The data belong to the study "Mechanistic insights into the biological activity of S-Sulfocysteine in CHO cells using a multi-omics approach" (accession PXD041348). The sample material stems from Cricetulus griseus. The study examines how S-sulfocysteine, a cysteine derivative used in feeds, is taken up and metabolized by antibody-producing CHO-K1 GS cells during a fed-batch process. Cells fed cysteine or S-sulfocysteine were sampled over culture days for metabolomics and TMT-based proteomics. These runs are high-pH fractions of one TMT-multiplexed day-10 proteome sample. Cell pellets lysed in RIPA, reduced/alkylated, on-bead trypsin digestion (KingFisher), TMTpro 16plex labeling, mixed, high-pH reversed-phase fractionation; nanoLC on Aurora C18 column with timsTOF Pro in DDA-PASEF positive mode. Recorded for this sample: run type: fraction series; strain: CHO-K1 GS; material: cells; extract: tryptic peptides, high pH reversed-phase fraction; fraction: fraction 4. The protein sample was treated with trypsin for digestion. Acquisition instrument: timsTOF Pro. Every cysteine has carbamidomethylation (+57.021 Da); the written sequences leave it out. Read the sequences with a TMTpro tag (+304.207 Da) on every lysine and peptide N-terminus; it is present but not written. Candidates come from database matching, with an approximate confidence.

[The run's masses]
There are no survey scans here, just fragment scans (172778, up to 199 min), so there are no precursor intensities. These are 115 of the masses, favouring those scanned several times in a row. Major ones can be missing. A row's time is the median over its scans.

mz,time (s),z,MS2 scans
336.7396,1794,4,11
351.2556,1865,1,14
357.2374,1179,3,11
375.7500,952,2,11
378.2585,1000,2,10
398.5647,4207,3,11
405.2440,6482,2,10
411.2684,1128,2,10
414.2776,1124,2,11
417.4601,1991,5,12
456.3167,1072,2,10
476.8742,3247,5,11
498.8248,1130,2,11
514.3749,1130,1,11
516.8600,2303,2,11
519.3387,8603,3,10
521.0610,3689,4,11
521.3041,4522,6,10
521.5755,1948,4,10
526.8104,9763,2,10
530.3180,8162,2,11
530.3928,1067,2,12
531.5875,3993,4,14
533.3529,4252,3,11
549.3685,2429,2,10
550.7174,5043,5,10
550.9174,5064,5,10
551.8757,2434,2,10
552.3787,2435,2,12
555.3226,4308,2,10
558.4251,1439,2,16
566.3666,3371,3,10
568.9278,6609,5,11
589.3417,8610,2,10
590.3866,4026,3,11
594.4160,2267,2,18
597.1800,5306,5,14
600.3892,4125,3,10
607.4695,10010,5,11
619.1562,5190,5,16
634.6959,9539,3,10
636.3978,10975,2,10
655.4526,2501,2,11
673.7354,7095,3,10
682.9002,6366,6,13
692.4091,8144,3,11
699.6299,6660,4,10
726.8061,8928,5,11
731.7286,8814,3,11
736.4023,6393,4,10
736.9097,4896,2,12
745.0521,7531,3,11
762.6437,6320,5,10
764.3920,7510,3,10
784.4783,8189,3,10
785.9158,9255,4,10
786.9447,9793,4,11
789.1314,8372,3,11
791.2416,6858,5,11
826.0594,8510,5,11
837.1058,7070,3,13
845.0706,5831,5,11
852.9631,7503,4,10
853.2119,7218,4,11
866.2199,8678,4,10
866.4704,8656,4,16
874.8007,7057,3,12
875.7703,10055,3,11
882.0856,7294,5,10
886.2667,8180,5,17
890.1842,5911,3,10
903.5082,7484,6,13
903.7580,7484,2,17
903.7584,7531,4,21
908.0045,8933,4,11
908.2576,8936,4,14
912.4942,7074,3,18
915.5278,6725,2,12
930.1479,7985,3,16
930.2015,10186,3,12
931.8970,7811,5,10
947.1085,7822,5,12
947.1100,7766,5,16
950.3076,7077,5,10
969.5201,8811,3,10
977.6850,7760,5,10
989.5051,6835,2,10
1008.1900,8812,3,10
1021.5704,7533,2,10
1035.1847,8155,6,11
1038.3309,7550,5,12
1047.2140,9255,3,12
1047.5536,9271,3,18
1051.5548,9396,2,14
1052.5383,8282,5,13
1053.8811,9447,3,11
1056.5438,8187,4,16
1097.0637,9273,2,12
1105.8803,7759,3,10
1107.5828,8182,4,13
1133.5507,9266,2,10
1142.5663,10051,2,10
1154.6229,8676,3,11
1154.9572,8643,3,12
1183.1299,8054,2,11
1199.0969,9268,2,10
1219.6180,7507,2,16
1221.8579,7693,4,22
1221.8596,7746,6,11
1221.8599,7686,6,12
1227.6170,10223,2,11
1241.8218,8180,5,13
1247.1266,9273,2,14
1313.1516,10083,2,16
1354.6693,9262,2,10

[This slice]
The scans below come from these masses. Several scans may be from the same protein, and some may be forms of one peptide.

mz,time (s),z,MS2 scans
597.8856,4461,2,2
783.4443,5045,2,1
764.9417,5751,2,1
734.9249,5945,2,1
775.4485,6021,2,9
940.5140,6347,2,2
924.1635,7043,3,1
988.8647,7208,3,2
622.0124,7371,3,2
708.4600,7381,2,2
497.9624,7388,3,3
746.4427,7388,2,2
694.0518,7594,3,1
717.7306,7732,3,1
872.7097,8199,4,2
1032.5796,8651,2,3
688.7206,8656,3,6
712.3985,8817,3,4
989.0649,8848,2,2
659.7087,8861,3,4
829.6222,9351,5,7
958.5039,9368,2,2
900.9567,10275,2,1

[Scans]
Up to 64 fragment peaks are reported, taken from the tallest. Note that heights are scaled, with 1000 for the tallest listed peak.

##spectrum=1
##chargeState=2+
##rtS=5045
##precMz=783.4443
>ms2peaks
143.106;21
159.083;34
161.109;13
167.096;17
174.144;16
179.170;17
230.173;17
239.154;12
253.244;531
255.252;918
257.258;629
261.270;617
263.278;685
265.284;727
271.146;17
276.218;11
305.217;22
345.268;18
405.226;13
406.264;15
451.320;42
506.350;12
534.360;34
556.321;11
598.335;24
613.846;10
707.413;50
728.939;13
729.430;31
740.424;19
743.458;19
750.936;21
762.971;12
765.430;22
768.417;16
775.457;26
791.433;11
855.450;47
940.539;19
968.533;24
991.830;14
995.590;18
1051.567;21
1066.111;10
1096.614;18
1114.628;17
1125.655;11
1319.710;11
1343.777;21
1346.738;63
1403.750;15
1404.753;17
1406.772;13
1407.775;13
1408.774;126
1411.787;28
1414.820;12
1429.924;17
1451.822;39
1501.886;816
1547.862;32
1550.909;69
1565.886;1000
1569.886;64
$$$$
Marked peaks:
  1565.886 precursor
  855.450 b5
  451.320 y1
  968.533 b6
  1051.567 b7-CH4SO
  940.539 a6
  740.424 a4
  768.417 b4
  406.264 b1
Leading candidate: TTFNSIM[+15.9949]K (confidence 60%)

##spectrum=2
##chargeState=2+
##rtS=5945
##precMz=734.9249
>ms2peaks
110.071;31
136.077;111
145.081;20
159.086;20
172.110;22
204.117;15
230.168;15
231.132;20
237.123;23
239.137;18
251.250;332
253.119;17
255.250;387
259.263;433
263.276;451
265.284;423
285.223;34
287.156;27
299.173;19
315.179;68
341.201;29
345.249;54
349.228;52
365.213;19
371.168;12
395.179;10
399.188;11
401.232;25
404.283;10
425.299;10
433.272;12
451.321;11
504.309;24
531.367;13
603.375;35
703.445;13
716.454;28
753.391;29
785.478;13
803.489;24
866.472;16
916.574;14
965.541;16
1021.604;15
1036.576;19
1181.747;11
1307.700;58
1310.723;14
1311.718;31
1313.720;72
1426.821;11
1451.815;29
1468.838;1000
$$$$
Marked peaks:
  1468.838 precursor
  136.077 immonium Y
  603.375 b3
  753.391 y7
  716.454 b4
  803.489 b5
  504.309 b2
  1036.576 y10
  866.472 y8
  965.541 y9
  916.574 b6
  785.478 b5-H2O
  433.272 b1
Leading candidate: QAVLSLYASGR (confidence 85%)

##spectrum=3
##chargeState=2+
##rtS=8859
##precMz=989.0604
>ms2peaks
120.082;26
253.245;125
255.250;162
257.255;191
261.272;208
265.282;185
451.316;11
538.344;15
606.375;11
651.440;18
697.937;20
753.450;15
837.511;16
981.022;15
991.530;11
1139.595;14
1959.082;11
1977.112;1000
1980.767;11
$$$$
Marked peaks:
  1977.112 precursor
  120.082 immonium F
  651.440 y3
  837.511 y4
  753.450 b4
  538.344 y2
  606.375 b3
  451.316 y1
  991.530 b6-H2O
Leading candidate: LSTFQQMWISK (confidence 90%)

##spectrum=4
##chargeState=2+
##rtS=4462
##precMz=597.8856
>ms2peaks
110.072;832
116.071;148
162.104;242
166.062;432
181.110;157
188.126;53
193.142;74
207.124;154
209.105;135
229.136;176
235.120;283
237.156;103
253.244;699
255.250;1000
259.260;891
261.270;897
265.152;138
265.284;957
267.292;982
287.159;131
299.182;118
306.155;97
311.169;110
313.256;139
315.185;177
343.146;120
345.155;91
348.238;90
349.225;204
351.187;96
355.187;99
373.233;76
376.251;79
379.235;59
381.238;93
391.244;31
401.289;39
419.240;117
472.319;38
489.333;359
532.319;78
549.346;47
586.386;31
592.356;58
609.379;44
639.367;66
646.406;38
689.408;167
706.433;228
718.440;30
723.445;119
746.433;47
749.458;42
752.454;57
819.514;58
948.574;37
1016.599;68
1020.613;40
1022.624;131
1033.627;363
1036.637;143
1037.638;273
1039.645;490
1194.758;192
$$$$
Marked peaks:
  110.072 immonium H
  489.333 b2
  706.433 y6
  1194.758 precursor
  689.408 y6-NH3
  723.445 b4
  376.251 b1
  819.514 y7
  592.356 y5-NH3
  609.379 y5
  401.289 y3
  472.319 y4
  586.386 b3
Leading candidate: ALPHAILR (confidence 65%)

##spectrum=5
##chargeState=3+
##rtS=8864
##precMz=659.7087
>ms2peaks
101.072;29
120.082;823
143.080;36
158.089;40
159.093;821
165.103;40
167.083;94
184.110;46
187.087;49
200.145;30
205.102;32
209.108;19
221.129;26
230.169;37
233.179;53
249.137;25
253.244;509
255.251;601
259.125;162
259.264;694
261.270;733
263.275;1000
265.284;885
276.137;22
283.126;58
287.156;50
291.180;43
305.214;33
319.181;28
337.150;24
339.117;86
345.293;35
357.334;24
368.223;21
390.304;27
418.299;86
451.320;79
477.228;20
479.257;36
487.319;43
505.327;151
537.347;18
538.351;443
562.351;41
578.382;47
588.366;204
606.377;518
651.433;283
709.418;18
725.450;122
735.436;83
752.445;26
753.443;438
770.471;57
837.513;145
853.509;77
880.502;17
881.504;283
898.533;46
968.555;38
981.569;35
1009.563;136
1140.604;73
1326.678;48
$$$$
Same neutral mass as scan 3, at another charge and at about the same time. The peaks in common include that scan's b3, b4, y1, y2, y3 and y4.
Marked peaks:
  120.082 immonium F
  159.093 immonium W
  606.377 b3
  538.351 y2
  753.443 b4
  651.433 y3
  881.504 b5
  588.366 b3-H2O
  505.327 b2
  837.513 y4
  1009.563 b6
  725.450 a4
  418.299 b1
  735.436 b4-H2O
  451.320 y1
  853.509 a5
  1140.604 b7
  1326.678 b8
  578.382 a3
  487.319 b2-H2O
  968.555 y5
  981.569 a6
  305.214 whole tag
  101.072 immonium Q
  390.304 a1
Leading candidate: LSTFQQMWISK (confidence 99%)

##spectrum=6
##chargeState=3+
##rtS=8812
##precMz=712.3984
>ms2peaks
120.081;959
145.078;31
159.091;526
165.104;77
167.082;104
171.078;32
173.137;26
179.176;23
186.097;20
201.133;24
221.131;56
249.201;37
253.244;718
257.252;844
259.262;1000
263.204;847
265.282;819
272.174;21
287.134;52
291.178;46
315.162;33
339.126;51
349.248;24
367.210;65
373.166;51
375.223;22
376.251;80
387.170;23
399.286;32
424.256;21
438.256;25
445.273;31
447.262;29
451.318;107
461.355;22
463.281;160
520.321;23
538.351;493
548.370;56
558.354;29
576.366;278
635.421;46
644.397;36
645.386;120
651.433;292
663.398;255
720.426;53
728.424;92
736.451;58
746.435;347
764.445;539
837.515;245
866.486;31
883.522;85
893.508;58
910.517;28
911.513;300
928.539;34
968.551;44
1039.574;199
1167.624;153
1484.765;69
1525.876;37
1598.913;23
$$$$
Relative to scan 3, the neutral mass is about 158.07 Da heavier. The peaks in common include scan 3's y1, y2, y3 and y4. Shifted by that mass: scan 3's b3 to 764.445 (b5 here), b4 to 911.513 (b6 here).
Marked peaks:
  120.081 immonium F
  764.445 b5
  159.091 immonium W
  538.351 y2
  746.435 b5-H2O
  911.513 b6
  651.433 y3
  576.366 b3
  663.398 b4
  837.515 y4
  1039.574 b7
  463.281 b2
  1167.624 b8
  645.386 b4-H2O
  451.318 y1
  883.522 a6
  376.251 b1
  736.451 a5
  893.508 b6-H2O
  548.370 a3
  968.551 y5
  445.273 b2-H2O
  558.354 b3-H2O
Leading candidate: ASLSTFQQMWISK (confidence 99%)

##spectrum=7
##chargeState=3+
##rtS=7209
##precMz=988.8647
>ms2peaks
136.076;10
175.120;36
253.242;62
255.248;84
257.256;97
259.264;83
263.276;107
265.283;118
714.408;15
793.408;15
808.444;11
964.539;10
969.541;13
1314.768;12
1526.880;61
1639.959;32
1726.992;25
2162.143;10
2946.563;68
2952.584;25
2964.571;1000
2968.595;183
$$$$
Marked peaks:
  2964.571 precursor
  1526.880 b8
  175.120 y1
  1639.959 b9
  1726.992 b10
  714.408 b7^2
  136.076 immonium Y
Leading candidate: KDLYANNVLSGGTTMYPGIADR (confidence 60%)

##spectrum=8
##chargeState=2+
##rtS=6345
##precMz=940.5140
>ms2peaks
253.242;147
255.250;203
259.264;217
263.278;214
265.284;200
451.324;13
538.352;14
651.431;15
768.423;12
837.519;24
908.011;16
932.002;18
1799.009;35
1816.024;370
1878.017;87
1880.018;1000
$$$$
Compared with scan 5, the neutral mass is about 97.09 Da lighter. Recurring here: that scan's y1, y2, y3 and y4.
Marked peaks:
  1880.018 precursor
  837.519 y4
  932.002 precursor-NH3^2
  651.431 y3
  538.352 y2
  451.324 y1
  768.423 b4
Leading candidate: STFQQM[+15.9949]WISK (confidence 90%)

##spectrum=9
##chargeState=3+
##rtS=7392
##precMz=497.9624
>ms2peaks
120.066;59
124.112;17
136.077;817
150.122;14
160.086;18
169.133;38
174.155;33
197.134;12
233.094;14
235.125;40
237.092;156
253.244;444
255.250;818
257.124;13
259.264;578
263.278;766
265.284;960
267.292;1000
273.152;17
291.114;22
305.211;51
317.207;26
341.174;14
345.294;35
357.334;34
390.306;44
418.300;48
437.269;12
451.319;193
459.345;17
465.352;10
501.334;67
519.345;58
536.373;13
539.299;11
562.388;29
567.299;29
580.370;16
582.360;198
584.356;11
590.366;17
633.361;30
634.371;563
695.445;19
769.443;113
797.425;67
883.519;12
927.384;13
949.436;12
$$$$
Marked peaks:
  136.077 immonium Y
  634.371 b3
  582.360 y2
  451.319 y1
  501.334 b2-H2O
  519.345 b2
  305.211 whole tag
  418.300 b1
  390.306 a1
  695.445 y3
Leading candidate: LTDYLMK (confidence 99%)

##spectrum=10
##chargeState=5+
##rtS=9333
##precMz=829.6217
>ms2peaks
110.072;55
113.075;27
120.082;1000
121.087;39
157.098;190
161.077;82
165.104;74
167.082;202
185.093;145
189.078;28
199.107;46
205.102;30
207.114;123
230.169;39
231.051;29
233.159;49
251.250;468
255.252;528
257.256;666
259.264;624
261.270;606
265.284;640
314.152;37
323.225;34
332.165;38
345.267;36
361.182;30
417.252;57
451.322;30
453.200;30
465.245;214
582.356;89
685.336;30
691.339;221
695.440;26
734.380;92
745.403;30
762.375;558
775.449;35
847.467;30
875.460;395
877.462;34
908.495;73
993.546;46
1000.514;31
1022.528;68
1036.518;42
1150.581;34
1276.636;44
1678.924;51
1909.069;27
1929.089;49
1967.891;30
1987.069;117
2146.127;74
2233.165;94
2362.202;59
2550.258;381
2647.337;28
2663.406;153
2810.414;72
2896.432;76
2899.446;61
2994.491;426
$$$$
Marked peaks:
  120.082 immonium F
  582.356 y2
  110.072 immonium H
  1036.518 precursor^4
  121.087 immonium F isotope
  451.322 y1
  847.467 b4-H2O
  695.440 y3
Leading candidate: FRCPEALFQPSFLGMESCGIHETTFNSIMK picked at isotope +1 (confidence 25%)

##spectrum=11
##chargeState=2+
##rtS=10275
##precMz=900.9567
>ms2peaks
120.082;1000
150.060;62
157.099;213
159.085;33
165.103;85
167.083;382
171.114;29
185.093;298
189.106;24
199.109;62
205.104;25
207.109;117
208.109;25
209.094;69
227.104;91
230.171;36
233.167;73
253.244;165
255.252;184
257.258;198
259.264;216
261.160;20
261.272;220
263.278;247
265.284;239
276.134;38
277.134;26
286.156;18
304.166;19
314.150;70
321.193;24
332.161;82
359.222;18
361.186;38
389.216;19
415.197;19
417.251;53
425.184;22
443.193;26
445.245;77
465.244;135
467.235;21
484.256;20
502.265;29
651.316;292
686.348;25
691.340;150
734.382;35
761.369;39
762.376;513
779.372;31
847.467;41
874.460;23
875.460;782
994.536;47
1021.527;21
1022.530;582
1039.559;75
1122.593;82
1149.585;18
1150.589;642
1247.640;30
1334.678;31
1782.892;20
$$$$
Marked peaks:
  120.082 immonium F
  875.460 b5
  1150.589 b7
  1022.530 b6
  762.376 b4
  167.083 PS-H2O internal
  185.093 PS internal
  651.316 y6
  691.340 b3
  465.244 b1
  227.104 PE internal
  1122.593 a7
  332.161 PSF internal
  445.245 PSFL internal
  233.167 LF-CO internal
  314.150 PSF-H2O internal
  209.094 PE-H2O internal
  199.109 PE-CO internal
  150.060 y1
  994.536 a6
  847.467 a5
  761.369 y7-H2O
  276.134 FQ internal
  734.382 a4
  779.372 y7
  1334.678 b9
  1247.640 b8
  502.265 PSFLG internal
  171.114 LG internal
  686.348 PEALFQ internal
  467.235 y4
  261.160 LF internal
  389.216 LFQ internal
Leading candidate: CPEALFQPSFLGM (confidence 99%)

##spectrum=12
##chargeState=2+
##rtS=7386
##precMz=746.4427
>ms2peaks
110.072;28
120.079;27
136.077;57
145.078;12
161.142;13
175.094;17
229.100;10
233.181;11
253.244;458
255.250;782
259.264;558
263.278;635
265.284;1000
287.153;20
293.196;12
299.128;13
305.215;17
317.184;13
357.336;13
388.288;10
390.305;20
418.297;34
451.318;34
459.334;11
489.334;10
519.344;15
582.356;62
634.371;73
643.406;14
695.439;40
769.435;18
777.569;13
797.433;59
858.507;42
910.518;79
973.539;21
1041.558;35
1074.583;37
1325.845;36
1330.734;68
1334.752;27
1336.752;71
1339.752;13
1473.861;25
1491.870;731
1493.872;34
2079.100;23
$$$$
Same neutral mass as scan 9, at another charge and at about the same time. Shared peaks include that scan's b1, b2, b3, y1, y2 and y3.
Marked peaks:
  1491.870 precursor
  910.518 b5
  634.371 b3
  582.356 y2
  797.433 b4
  136.077 immonium Y
  858.507 y4
  695.439 y3
  1074.583 y6
  1041.558 b6
  451.318 y1
  418.297 b1
  973.539 y5
  390.305 a1
  769.435 a4
  305.215 whole tag
  519.344 b2
Leading candidate: LTDYLMK (confidence 90%)

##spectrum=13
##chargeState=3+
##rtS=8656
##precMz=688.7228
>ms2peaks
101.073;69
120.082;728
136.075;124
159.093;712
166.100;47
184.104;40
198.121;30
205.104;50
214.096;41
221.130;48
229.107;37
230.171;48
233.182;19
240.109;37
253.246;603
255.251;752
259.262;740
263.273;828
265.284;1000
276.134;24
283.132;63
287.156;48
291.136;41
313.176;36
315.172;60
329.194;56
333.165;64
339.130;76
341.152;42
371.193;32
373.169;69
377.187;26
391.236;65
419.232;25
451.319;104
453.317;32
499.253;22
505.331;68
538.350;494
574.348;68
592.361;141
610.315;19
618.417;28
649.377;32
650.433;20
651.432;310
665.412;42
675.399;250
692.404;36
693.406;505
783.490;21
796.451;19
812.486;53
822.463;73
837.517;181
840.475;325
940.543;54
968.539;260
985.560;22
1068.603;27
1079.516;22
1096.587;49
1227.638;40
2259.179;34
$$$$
Compared with scan 6, this peptide measures about 71.03 Da lighter. Shared peaks include that scan's y1, y2, y3 and y4. Moved by the same mass: that scan's b3 to 505.331 (b2 here), b4 to 592.361 (b3 here), b5 to 693.406 (b4 here), b6 to 840.475 (b5 here), b7 to 968.539 (b6 here).
Marked peaks:
  120.082 immonium F
  159.093 immonium W
  693.406 b4
  538.350 y2
  840.475 b5
  651.432 y3
  968.539 b6
  675.399 b4-H2O
  837.517 y4
  592.361 b3
  451.319 y1
  822.463 b5-H2O
  574.348 b3-H2O
  505.331 b2
  940.543 a6
  812.486 a5
  1096.587 b7
  665.412 a4
  1227.638 b8
  1068.603 a7
  276.134 FQ internal
Leading candidate: SLSTFQQMWISK (confidence 99%)

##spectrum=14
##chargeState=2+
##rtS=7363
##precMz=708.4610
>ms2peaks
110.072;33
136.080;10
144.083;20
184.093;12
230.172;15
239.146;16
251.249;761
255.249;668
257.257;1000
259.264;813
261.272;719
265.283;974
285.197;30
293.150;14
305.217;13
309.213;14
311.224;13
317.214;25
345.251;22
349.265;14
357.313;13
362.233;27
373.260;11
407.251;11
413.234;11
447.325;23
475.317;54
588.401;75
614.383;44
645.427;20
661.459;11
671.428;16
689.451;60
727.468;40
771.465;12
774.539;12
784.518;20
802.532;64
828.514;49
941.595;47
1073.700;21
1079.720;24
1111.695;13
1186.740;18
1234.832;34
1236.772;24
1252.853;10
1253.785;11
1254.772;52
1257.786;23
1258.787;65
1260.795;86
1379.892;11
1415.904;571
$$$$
Marked peaks:
  1415.904 precursor
  588.401 b3
  802.532 b5
  689.451 b4
  475.317 b2
  828.514 y4
  941.595 y5
  614.383 y2
  727.468 y3
  1234.832 b6
  362.233 b1
  447.325 a2
  784.518 b5-H2O
  671.428 b4-H2O
  774.539 a5
Leading candidate: GILTLKY (confidence 90%)

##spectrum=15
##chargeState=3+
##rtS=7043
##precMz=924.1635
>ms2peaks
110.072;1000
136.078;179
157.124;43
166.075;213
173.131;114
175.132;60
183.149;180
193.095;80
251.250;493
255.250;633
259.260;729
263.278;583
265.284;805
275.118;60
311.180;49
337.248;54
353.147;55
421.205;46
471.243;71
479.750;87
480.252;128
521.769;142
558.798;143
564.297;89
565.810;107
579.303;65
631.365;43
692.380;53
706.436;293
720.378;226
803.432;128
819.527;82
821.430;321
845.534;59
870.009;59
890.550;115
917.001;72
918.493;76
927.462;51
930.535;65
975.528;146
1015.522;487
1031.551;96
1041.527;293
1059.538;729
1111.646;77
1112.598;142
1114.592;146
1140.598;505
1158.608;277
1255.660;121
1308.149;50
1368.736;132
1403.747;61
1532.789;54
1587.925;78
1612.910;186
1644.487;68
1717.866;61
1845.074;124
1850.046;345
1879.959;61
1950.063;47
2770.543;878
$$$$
Marked peaks:
  110.072 immonium H
  1059.538 b8
  1140.598 b9-H2O
  821.430 b6
  706.436 y6
  1041.527 b8-H2O
  1158.608 b9
  720.378 b5
  1612.910 y14
  136.078 immonium Y
  975.528 y17^2
  1368.736 b11
  803.432 b6-H2O
  1255.660 b10
  890.550 y8
  1031.551 a8
  564.297 b3
  479.750 b7^2
  819.527 y7
  918.493 precursor-NH3^3
  1717.866 b14
  1950.063 y17
Leading candidate: SGDGVTHTVPIYEGYALPHAILR (confidence 99%)

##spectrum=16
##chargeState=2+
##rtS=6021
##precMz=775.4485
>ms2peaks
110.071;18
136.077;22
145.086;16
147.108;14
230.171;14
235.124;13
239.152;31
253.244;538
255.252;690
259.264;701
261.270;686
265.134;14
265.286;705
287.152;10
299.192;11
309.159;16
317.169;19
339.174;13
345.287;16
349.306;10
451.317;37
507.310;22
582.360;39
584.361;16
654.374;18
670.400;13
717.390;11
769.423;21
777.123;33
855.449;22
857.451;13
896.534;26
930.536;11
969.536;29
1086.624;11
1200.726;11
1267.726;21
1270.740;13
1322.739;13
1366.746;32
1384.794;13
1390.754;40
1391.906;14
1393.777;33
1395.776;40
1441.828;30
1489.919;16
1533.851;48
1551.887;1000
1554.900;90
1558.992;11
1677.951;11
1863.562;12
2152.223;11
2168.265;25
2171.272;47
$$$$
Marked peaks:
  582.360 y2
  451.317 y1
  896.534 y5
  855.449 b5
  507.310 b2
  654.374 b3
Leading candidate: TTFNSIMK (confidence 50%)

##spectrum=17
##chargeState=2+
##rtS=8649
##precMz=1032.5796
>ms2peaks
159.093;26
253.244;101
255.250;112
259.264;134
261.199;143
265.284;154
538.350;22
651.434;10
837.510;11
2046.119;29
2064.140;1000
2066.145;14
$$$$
Same neutral mass as scan 13, at another charge and at about the same time. Shared peaks include that scan's y2, y3 and y4.
Marked peaks:
  2064.140 precursor
  159.093 immonium W
  538.350 y2
  837.510 y4
  651.434 y3
Leading candidate: SLSTFQQMWISK (confidence 90%)

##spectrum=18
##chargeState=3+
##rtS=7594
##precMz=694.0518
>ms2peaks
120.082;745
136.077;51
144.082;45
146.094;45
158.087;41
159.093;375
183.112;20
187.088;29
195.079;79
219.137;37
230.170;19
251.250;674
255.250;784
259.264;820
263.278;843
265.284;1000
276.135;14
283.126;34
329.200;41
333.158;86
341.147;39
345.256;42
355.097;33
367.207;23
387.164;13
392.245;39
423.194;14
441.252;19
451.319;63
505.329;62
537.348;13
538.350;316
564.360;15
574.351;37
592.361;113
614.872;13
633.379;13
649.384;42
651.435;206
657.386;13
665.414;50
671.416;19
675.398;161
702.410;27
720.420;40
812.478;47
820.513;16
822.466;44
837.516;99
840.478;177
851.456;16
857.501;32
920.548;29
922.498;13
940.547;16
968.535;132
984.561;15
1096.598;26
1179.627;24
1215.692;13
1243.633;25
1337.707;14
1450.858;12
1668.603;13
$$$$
Relative to scan 13, this peptide measures about 15.99 Da heavier. Recurring here: scan 13's b3, b5, b6, b7, y1, y2, y3 and y4. Shifted by that mass: that scan's b8 to 1243.633.
Marked peaks:
  120.082 immonium F
  159.093 immonium W
  538.350 y2
  651.435 y3
  840.478 b5
  675.398 b4-H2O
  968.535 b6
  592.361 b3
  837.516 y4
  451.319 y1
  505.329 b2
  812.478 a5
  822.466 b5-H2O
  392.245 b1
  574.351 b3-H2O
  920.548 y5-CH4SO
  1096.598 b7
  1243.633 b8
  1179.627 b8-CH4SO
  940.547 a6
Leading candidate: SLSTFQQM[+15.9949]WISK (confidence 99%)

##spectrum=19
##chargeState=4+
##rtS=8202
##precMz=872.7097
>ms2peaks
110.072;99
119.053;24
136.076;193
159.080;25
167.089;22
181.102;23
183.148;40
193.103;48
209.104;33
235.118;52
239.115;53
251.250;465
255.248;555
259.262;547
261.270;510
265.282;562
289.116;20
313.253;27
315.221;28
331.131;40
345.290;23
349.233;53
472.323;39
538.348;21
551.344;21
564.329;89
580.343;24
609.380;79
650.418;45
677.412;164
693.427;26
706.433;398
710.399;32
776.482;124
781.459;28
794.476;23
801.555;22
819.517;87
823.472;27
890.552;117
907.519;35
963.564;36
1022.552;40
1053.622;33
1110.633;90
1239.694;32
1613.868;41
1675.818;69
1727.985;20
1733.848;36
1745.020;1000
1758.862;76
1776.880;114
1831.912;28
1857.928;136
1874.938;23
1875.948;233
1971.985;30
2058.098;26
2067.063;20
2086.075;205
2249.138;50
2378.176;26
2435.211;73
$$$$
Compared with scan 15, the neutral mass is about 717.34 Da heavier. Shared peaks include scan 15's y6, y7 and y8. Moved by the same mass: scan 15's b8 to 1776.880 (b15 here), b9 to 1875.948 (b16 here), b11 to 2086.075 (b18 here), b14 to 2435.211 (b21 here).
Marked peaks:
  706.433 y6
  1875.948 b16
  2086.075 b18
  136.076 immonium Y
  677.412 b4
  1857.928 b16-H2O
  776.482 b5
  890.552 y8
  1776.880 b15
  110.072 immonium H
  1110.633 y10
  564.329 b3
  819.517 y7
  609.380 y5
  1758.862 b15-H2O
  2435.211 b21
  1675.818 b14
  2249.138 b19
  1022.552 b7
  472.323 y4
  907.519 b6
  1053.622 y9
  1239.694 y11
  2378.176 b20
Leading candidate: TTGIVMDSGDGVTHTVPIYEGYALPHAILR (confidence 99%)

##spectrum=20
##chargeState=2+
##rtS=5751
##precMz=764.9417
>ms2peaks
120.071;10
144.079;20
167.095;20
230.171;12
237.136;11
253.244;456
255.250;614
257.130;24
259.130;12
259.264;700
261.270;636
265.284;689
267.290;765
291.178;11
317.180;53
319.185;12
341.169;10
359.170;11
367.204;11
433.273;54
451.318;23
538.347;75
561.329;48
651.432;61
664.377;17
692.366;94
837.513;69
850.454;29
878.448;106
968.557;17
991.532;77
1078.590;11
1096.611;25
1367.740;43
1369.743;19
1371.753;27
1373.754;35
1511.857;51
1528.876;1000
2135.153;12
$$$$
Relative to scan 5, the neutral mass is about 448.24 Da lighter. Shared peaks include that scan's y1, y2, y3, y4 and y5. Moved by the same mass: scan 5's b5 to 433.273 (b1 here), b6 to 561.329 (b2 here), b7 to 692.366 (b3 here), b8 to 878.448 (b4 here).
Marked peaks:
  1528.876 precursor
  878.448 b4
  692.366 b3
  991.532 b5
  538.347 y2
  837.513 y4
  651.432 y3
  433.273 b1
  561.329 b2
  850.454 a4
  1096.611 y6
  451.318 y1
  664.377 a3
  968.557 y5
  1078.590 y6-H2O
Leading candidate: QQMWISK (confidence 90%)

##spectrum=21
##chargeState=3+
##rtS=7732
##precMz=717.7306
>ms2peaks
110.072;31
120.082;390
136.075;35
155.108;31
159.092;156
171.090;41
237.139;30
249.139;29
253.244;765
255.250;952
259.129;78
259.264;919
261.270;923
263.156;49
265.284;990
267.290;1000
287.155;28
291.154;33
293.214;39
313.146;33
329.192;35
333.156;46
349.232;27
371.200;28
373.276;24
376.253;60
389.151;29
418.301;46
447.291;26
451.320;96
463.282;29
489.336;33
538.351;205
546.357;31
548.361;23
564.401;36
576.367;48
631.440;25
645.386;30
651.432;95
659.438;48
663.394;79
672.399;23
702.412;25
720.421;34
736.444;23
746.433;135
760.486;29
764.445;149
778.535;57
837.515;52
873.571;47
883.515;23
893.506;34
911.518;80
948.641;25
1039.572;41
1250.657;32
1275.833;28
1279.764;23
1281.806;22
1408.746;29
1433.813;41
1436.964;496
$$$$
Relative to scan 6, this peptide measures about 16.00 Da heavier. Shared peaks include scan 6's b4, b5, b6, b7, y1, y2, y3 and y4.
Marked peaks:
  120.082 immonium F
  538.351 y2
  159.092 immonium W
  764.445 b5
  746.433 b5-H2O
  451.320 y1
  651.432 y3
  911.518 b6
  663.394 b4
  376.253 b1
  837.515 y4
  576.367 b3
  1039.572 b7
  893.506 b6-H2O
  645.386 b4-H2O
  463.282 b2
  883.515 a6
Leading candidate: ASLSTFQQM[+15.9949]WISK (confidence 99%)

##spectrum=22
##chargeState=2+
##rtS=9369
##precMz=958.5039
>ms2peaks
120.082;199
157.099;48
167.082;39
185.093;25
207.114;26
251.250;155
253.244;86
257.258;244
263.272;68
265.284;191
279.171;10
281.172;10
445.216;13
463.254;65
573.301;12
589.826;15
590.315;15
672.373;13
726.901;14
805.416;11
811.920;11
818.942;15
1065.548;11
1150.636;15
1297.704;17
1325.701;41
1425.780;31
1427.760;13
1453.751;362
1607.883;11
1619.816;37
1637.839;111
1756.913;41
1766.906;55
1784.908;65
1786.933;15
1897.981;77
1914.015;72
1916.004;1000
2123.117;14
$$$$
Marked peaks:
  1916.004 precursor
  1453.751 b9
  120.082 immonium F
  1637.839 b11
  1784.908 b12
  463.254 y4
  1766.906 b12-H2O
  1756.913 a12
  1325.701 b8
  1619.816 b11-H2O
  1297.704 a8
  589.826 b7^2
  573.301 y5-H2O
  1065.548 b6
  279.171 y2
Leading candidate: FRCPEALFQPSFL (confidence 50%); FRCPEAIFQPSFL (confidence 50%)
Mass alone cannot separate the I and L versions.

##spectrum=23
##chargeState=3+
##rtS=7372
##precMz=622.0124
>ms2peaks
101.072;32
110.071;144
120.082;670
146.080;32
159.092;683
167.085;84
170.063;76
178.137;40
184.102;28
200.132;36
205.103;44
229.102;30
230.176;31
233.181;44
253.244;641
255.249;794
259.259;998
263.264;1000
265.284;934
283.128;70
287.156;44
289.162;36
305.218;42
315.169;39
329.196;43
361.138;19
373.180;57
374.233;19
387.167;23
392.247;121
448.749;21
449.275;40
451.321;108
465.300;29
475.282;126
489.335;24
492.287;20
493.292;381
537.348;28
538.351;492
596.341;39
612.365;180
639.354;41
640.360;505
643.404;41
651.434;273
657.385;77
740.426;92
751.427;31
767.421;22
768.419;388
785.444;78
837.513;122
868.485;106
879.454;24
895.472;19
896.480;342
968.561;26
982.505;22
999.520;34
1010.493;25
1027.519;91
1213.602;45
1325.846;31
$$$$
Relative to scan 8, this peptide measures about 16.00 Da lighter. Shared peaks include scan 8's b4, y1, y2, y3 and y4.
Marked peaks:
  159.092 immonium W
  120.082 immonium F
  640.360 b3
  538.351 y2
  768.419 b4
  493.292 b2
  896.480 b5
  651.434 y3
  612.365 a3
  475.282 b2-H2O
  837.513 y4
  392.247 b1
  451.321 y1
  868.485 a5
  740.426 a4
  1027.519 b6
  1213.602 b7
  999.520 a6
  101.072 immonium Q
  465.300 a2
  968.561 y5
  1010.493 b6-NH3
  879.454 b5-NH3
Leading candidate: STFQQMWISK (confidence 99%)

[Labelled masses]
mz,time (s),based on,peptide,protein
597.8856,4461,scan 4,ALPHAILR (uncertain),"ACTB, if the peptide is right"
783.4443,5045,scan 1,TTFNSIM[+15.9949]K (uncertain),"ACTB, if the peptide is right"
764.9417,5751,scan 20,QQMWISK,a variant or close relative of ACTB
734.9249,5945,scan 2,QAVLSLYASGR,ACTB
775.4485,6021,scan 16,TTFNSIMK (uncertain),"ACTB, if the peptide is right"
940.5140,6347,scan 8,STFQQM[+15.9949]WISK,a variant or close relative of ACTB
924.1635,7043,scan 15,SGDGVTHTVPIYEGYALPHAILR,ACTB
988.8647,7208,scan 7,KDLYANNVLSGGTTMYPGIADR (uncertain),"a variant or close relative of ACTB, if the peptide is right"
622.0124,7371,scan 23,STFQQMWISK,a variant or close relative of ACTB
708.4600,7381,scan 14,GILTLKY,ACTB
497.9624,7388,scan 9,LTDYLMK,ACTB
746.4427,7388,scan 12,LTDYLMK,ACTB
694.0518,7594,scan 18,SLSTFQQM[+15.9949]WISK,a variant or close relative of ACTB
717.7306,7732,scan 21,ASLSTFQQM[+15.9949]WISK,a variant or close relative of ACTB
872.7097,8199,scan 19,TTGIVMDSGDGVTHTVPIYEGYALPHAILR,ACTB
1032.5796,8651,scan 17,SLSTFQQMWISK,a variant or close relative of ACTB
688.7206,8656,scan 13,SLSTFQQMWISK,a variant or close relative of ACTB
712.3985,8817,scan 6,ASLSTFQQMWISK,a variant or close relative of ACTB
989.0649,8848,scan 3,LSTFQQMWISK,a variant or close relative of ACTB
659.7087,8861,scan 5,LSTFQQMWISK,a variant or close relative of ACTB
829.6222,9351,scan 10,FRCPEALFQPSFLGMESCGIHETTFNSIMK picked at isotope +1 (only a guess),"ACTB, if the peptide is right"
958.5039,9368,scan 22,FRCPEALFQPSFL (I or L uncertain),ACTB
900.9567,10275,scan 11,CPEALFQPSFLGM,ACTB

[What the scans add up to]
- Scans 2, 3, 5, 6, 8, 9, 11, 12, 13, 14, 15, 17, 18, 19, 20, 21, 22 and 23: 12 peptides of Actin, cytoplasmic 1 (ACTB, P48975) or of its close relatives. Scans 1, 4, 7, 10 and 16 may belong here too.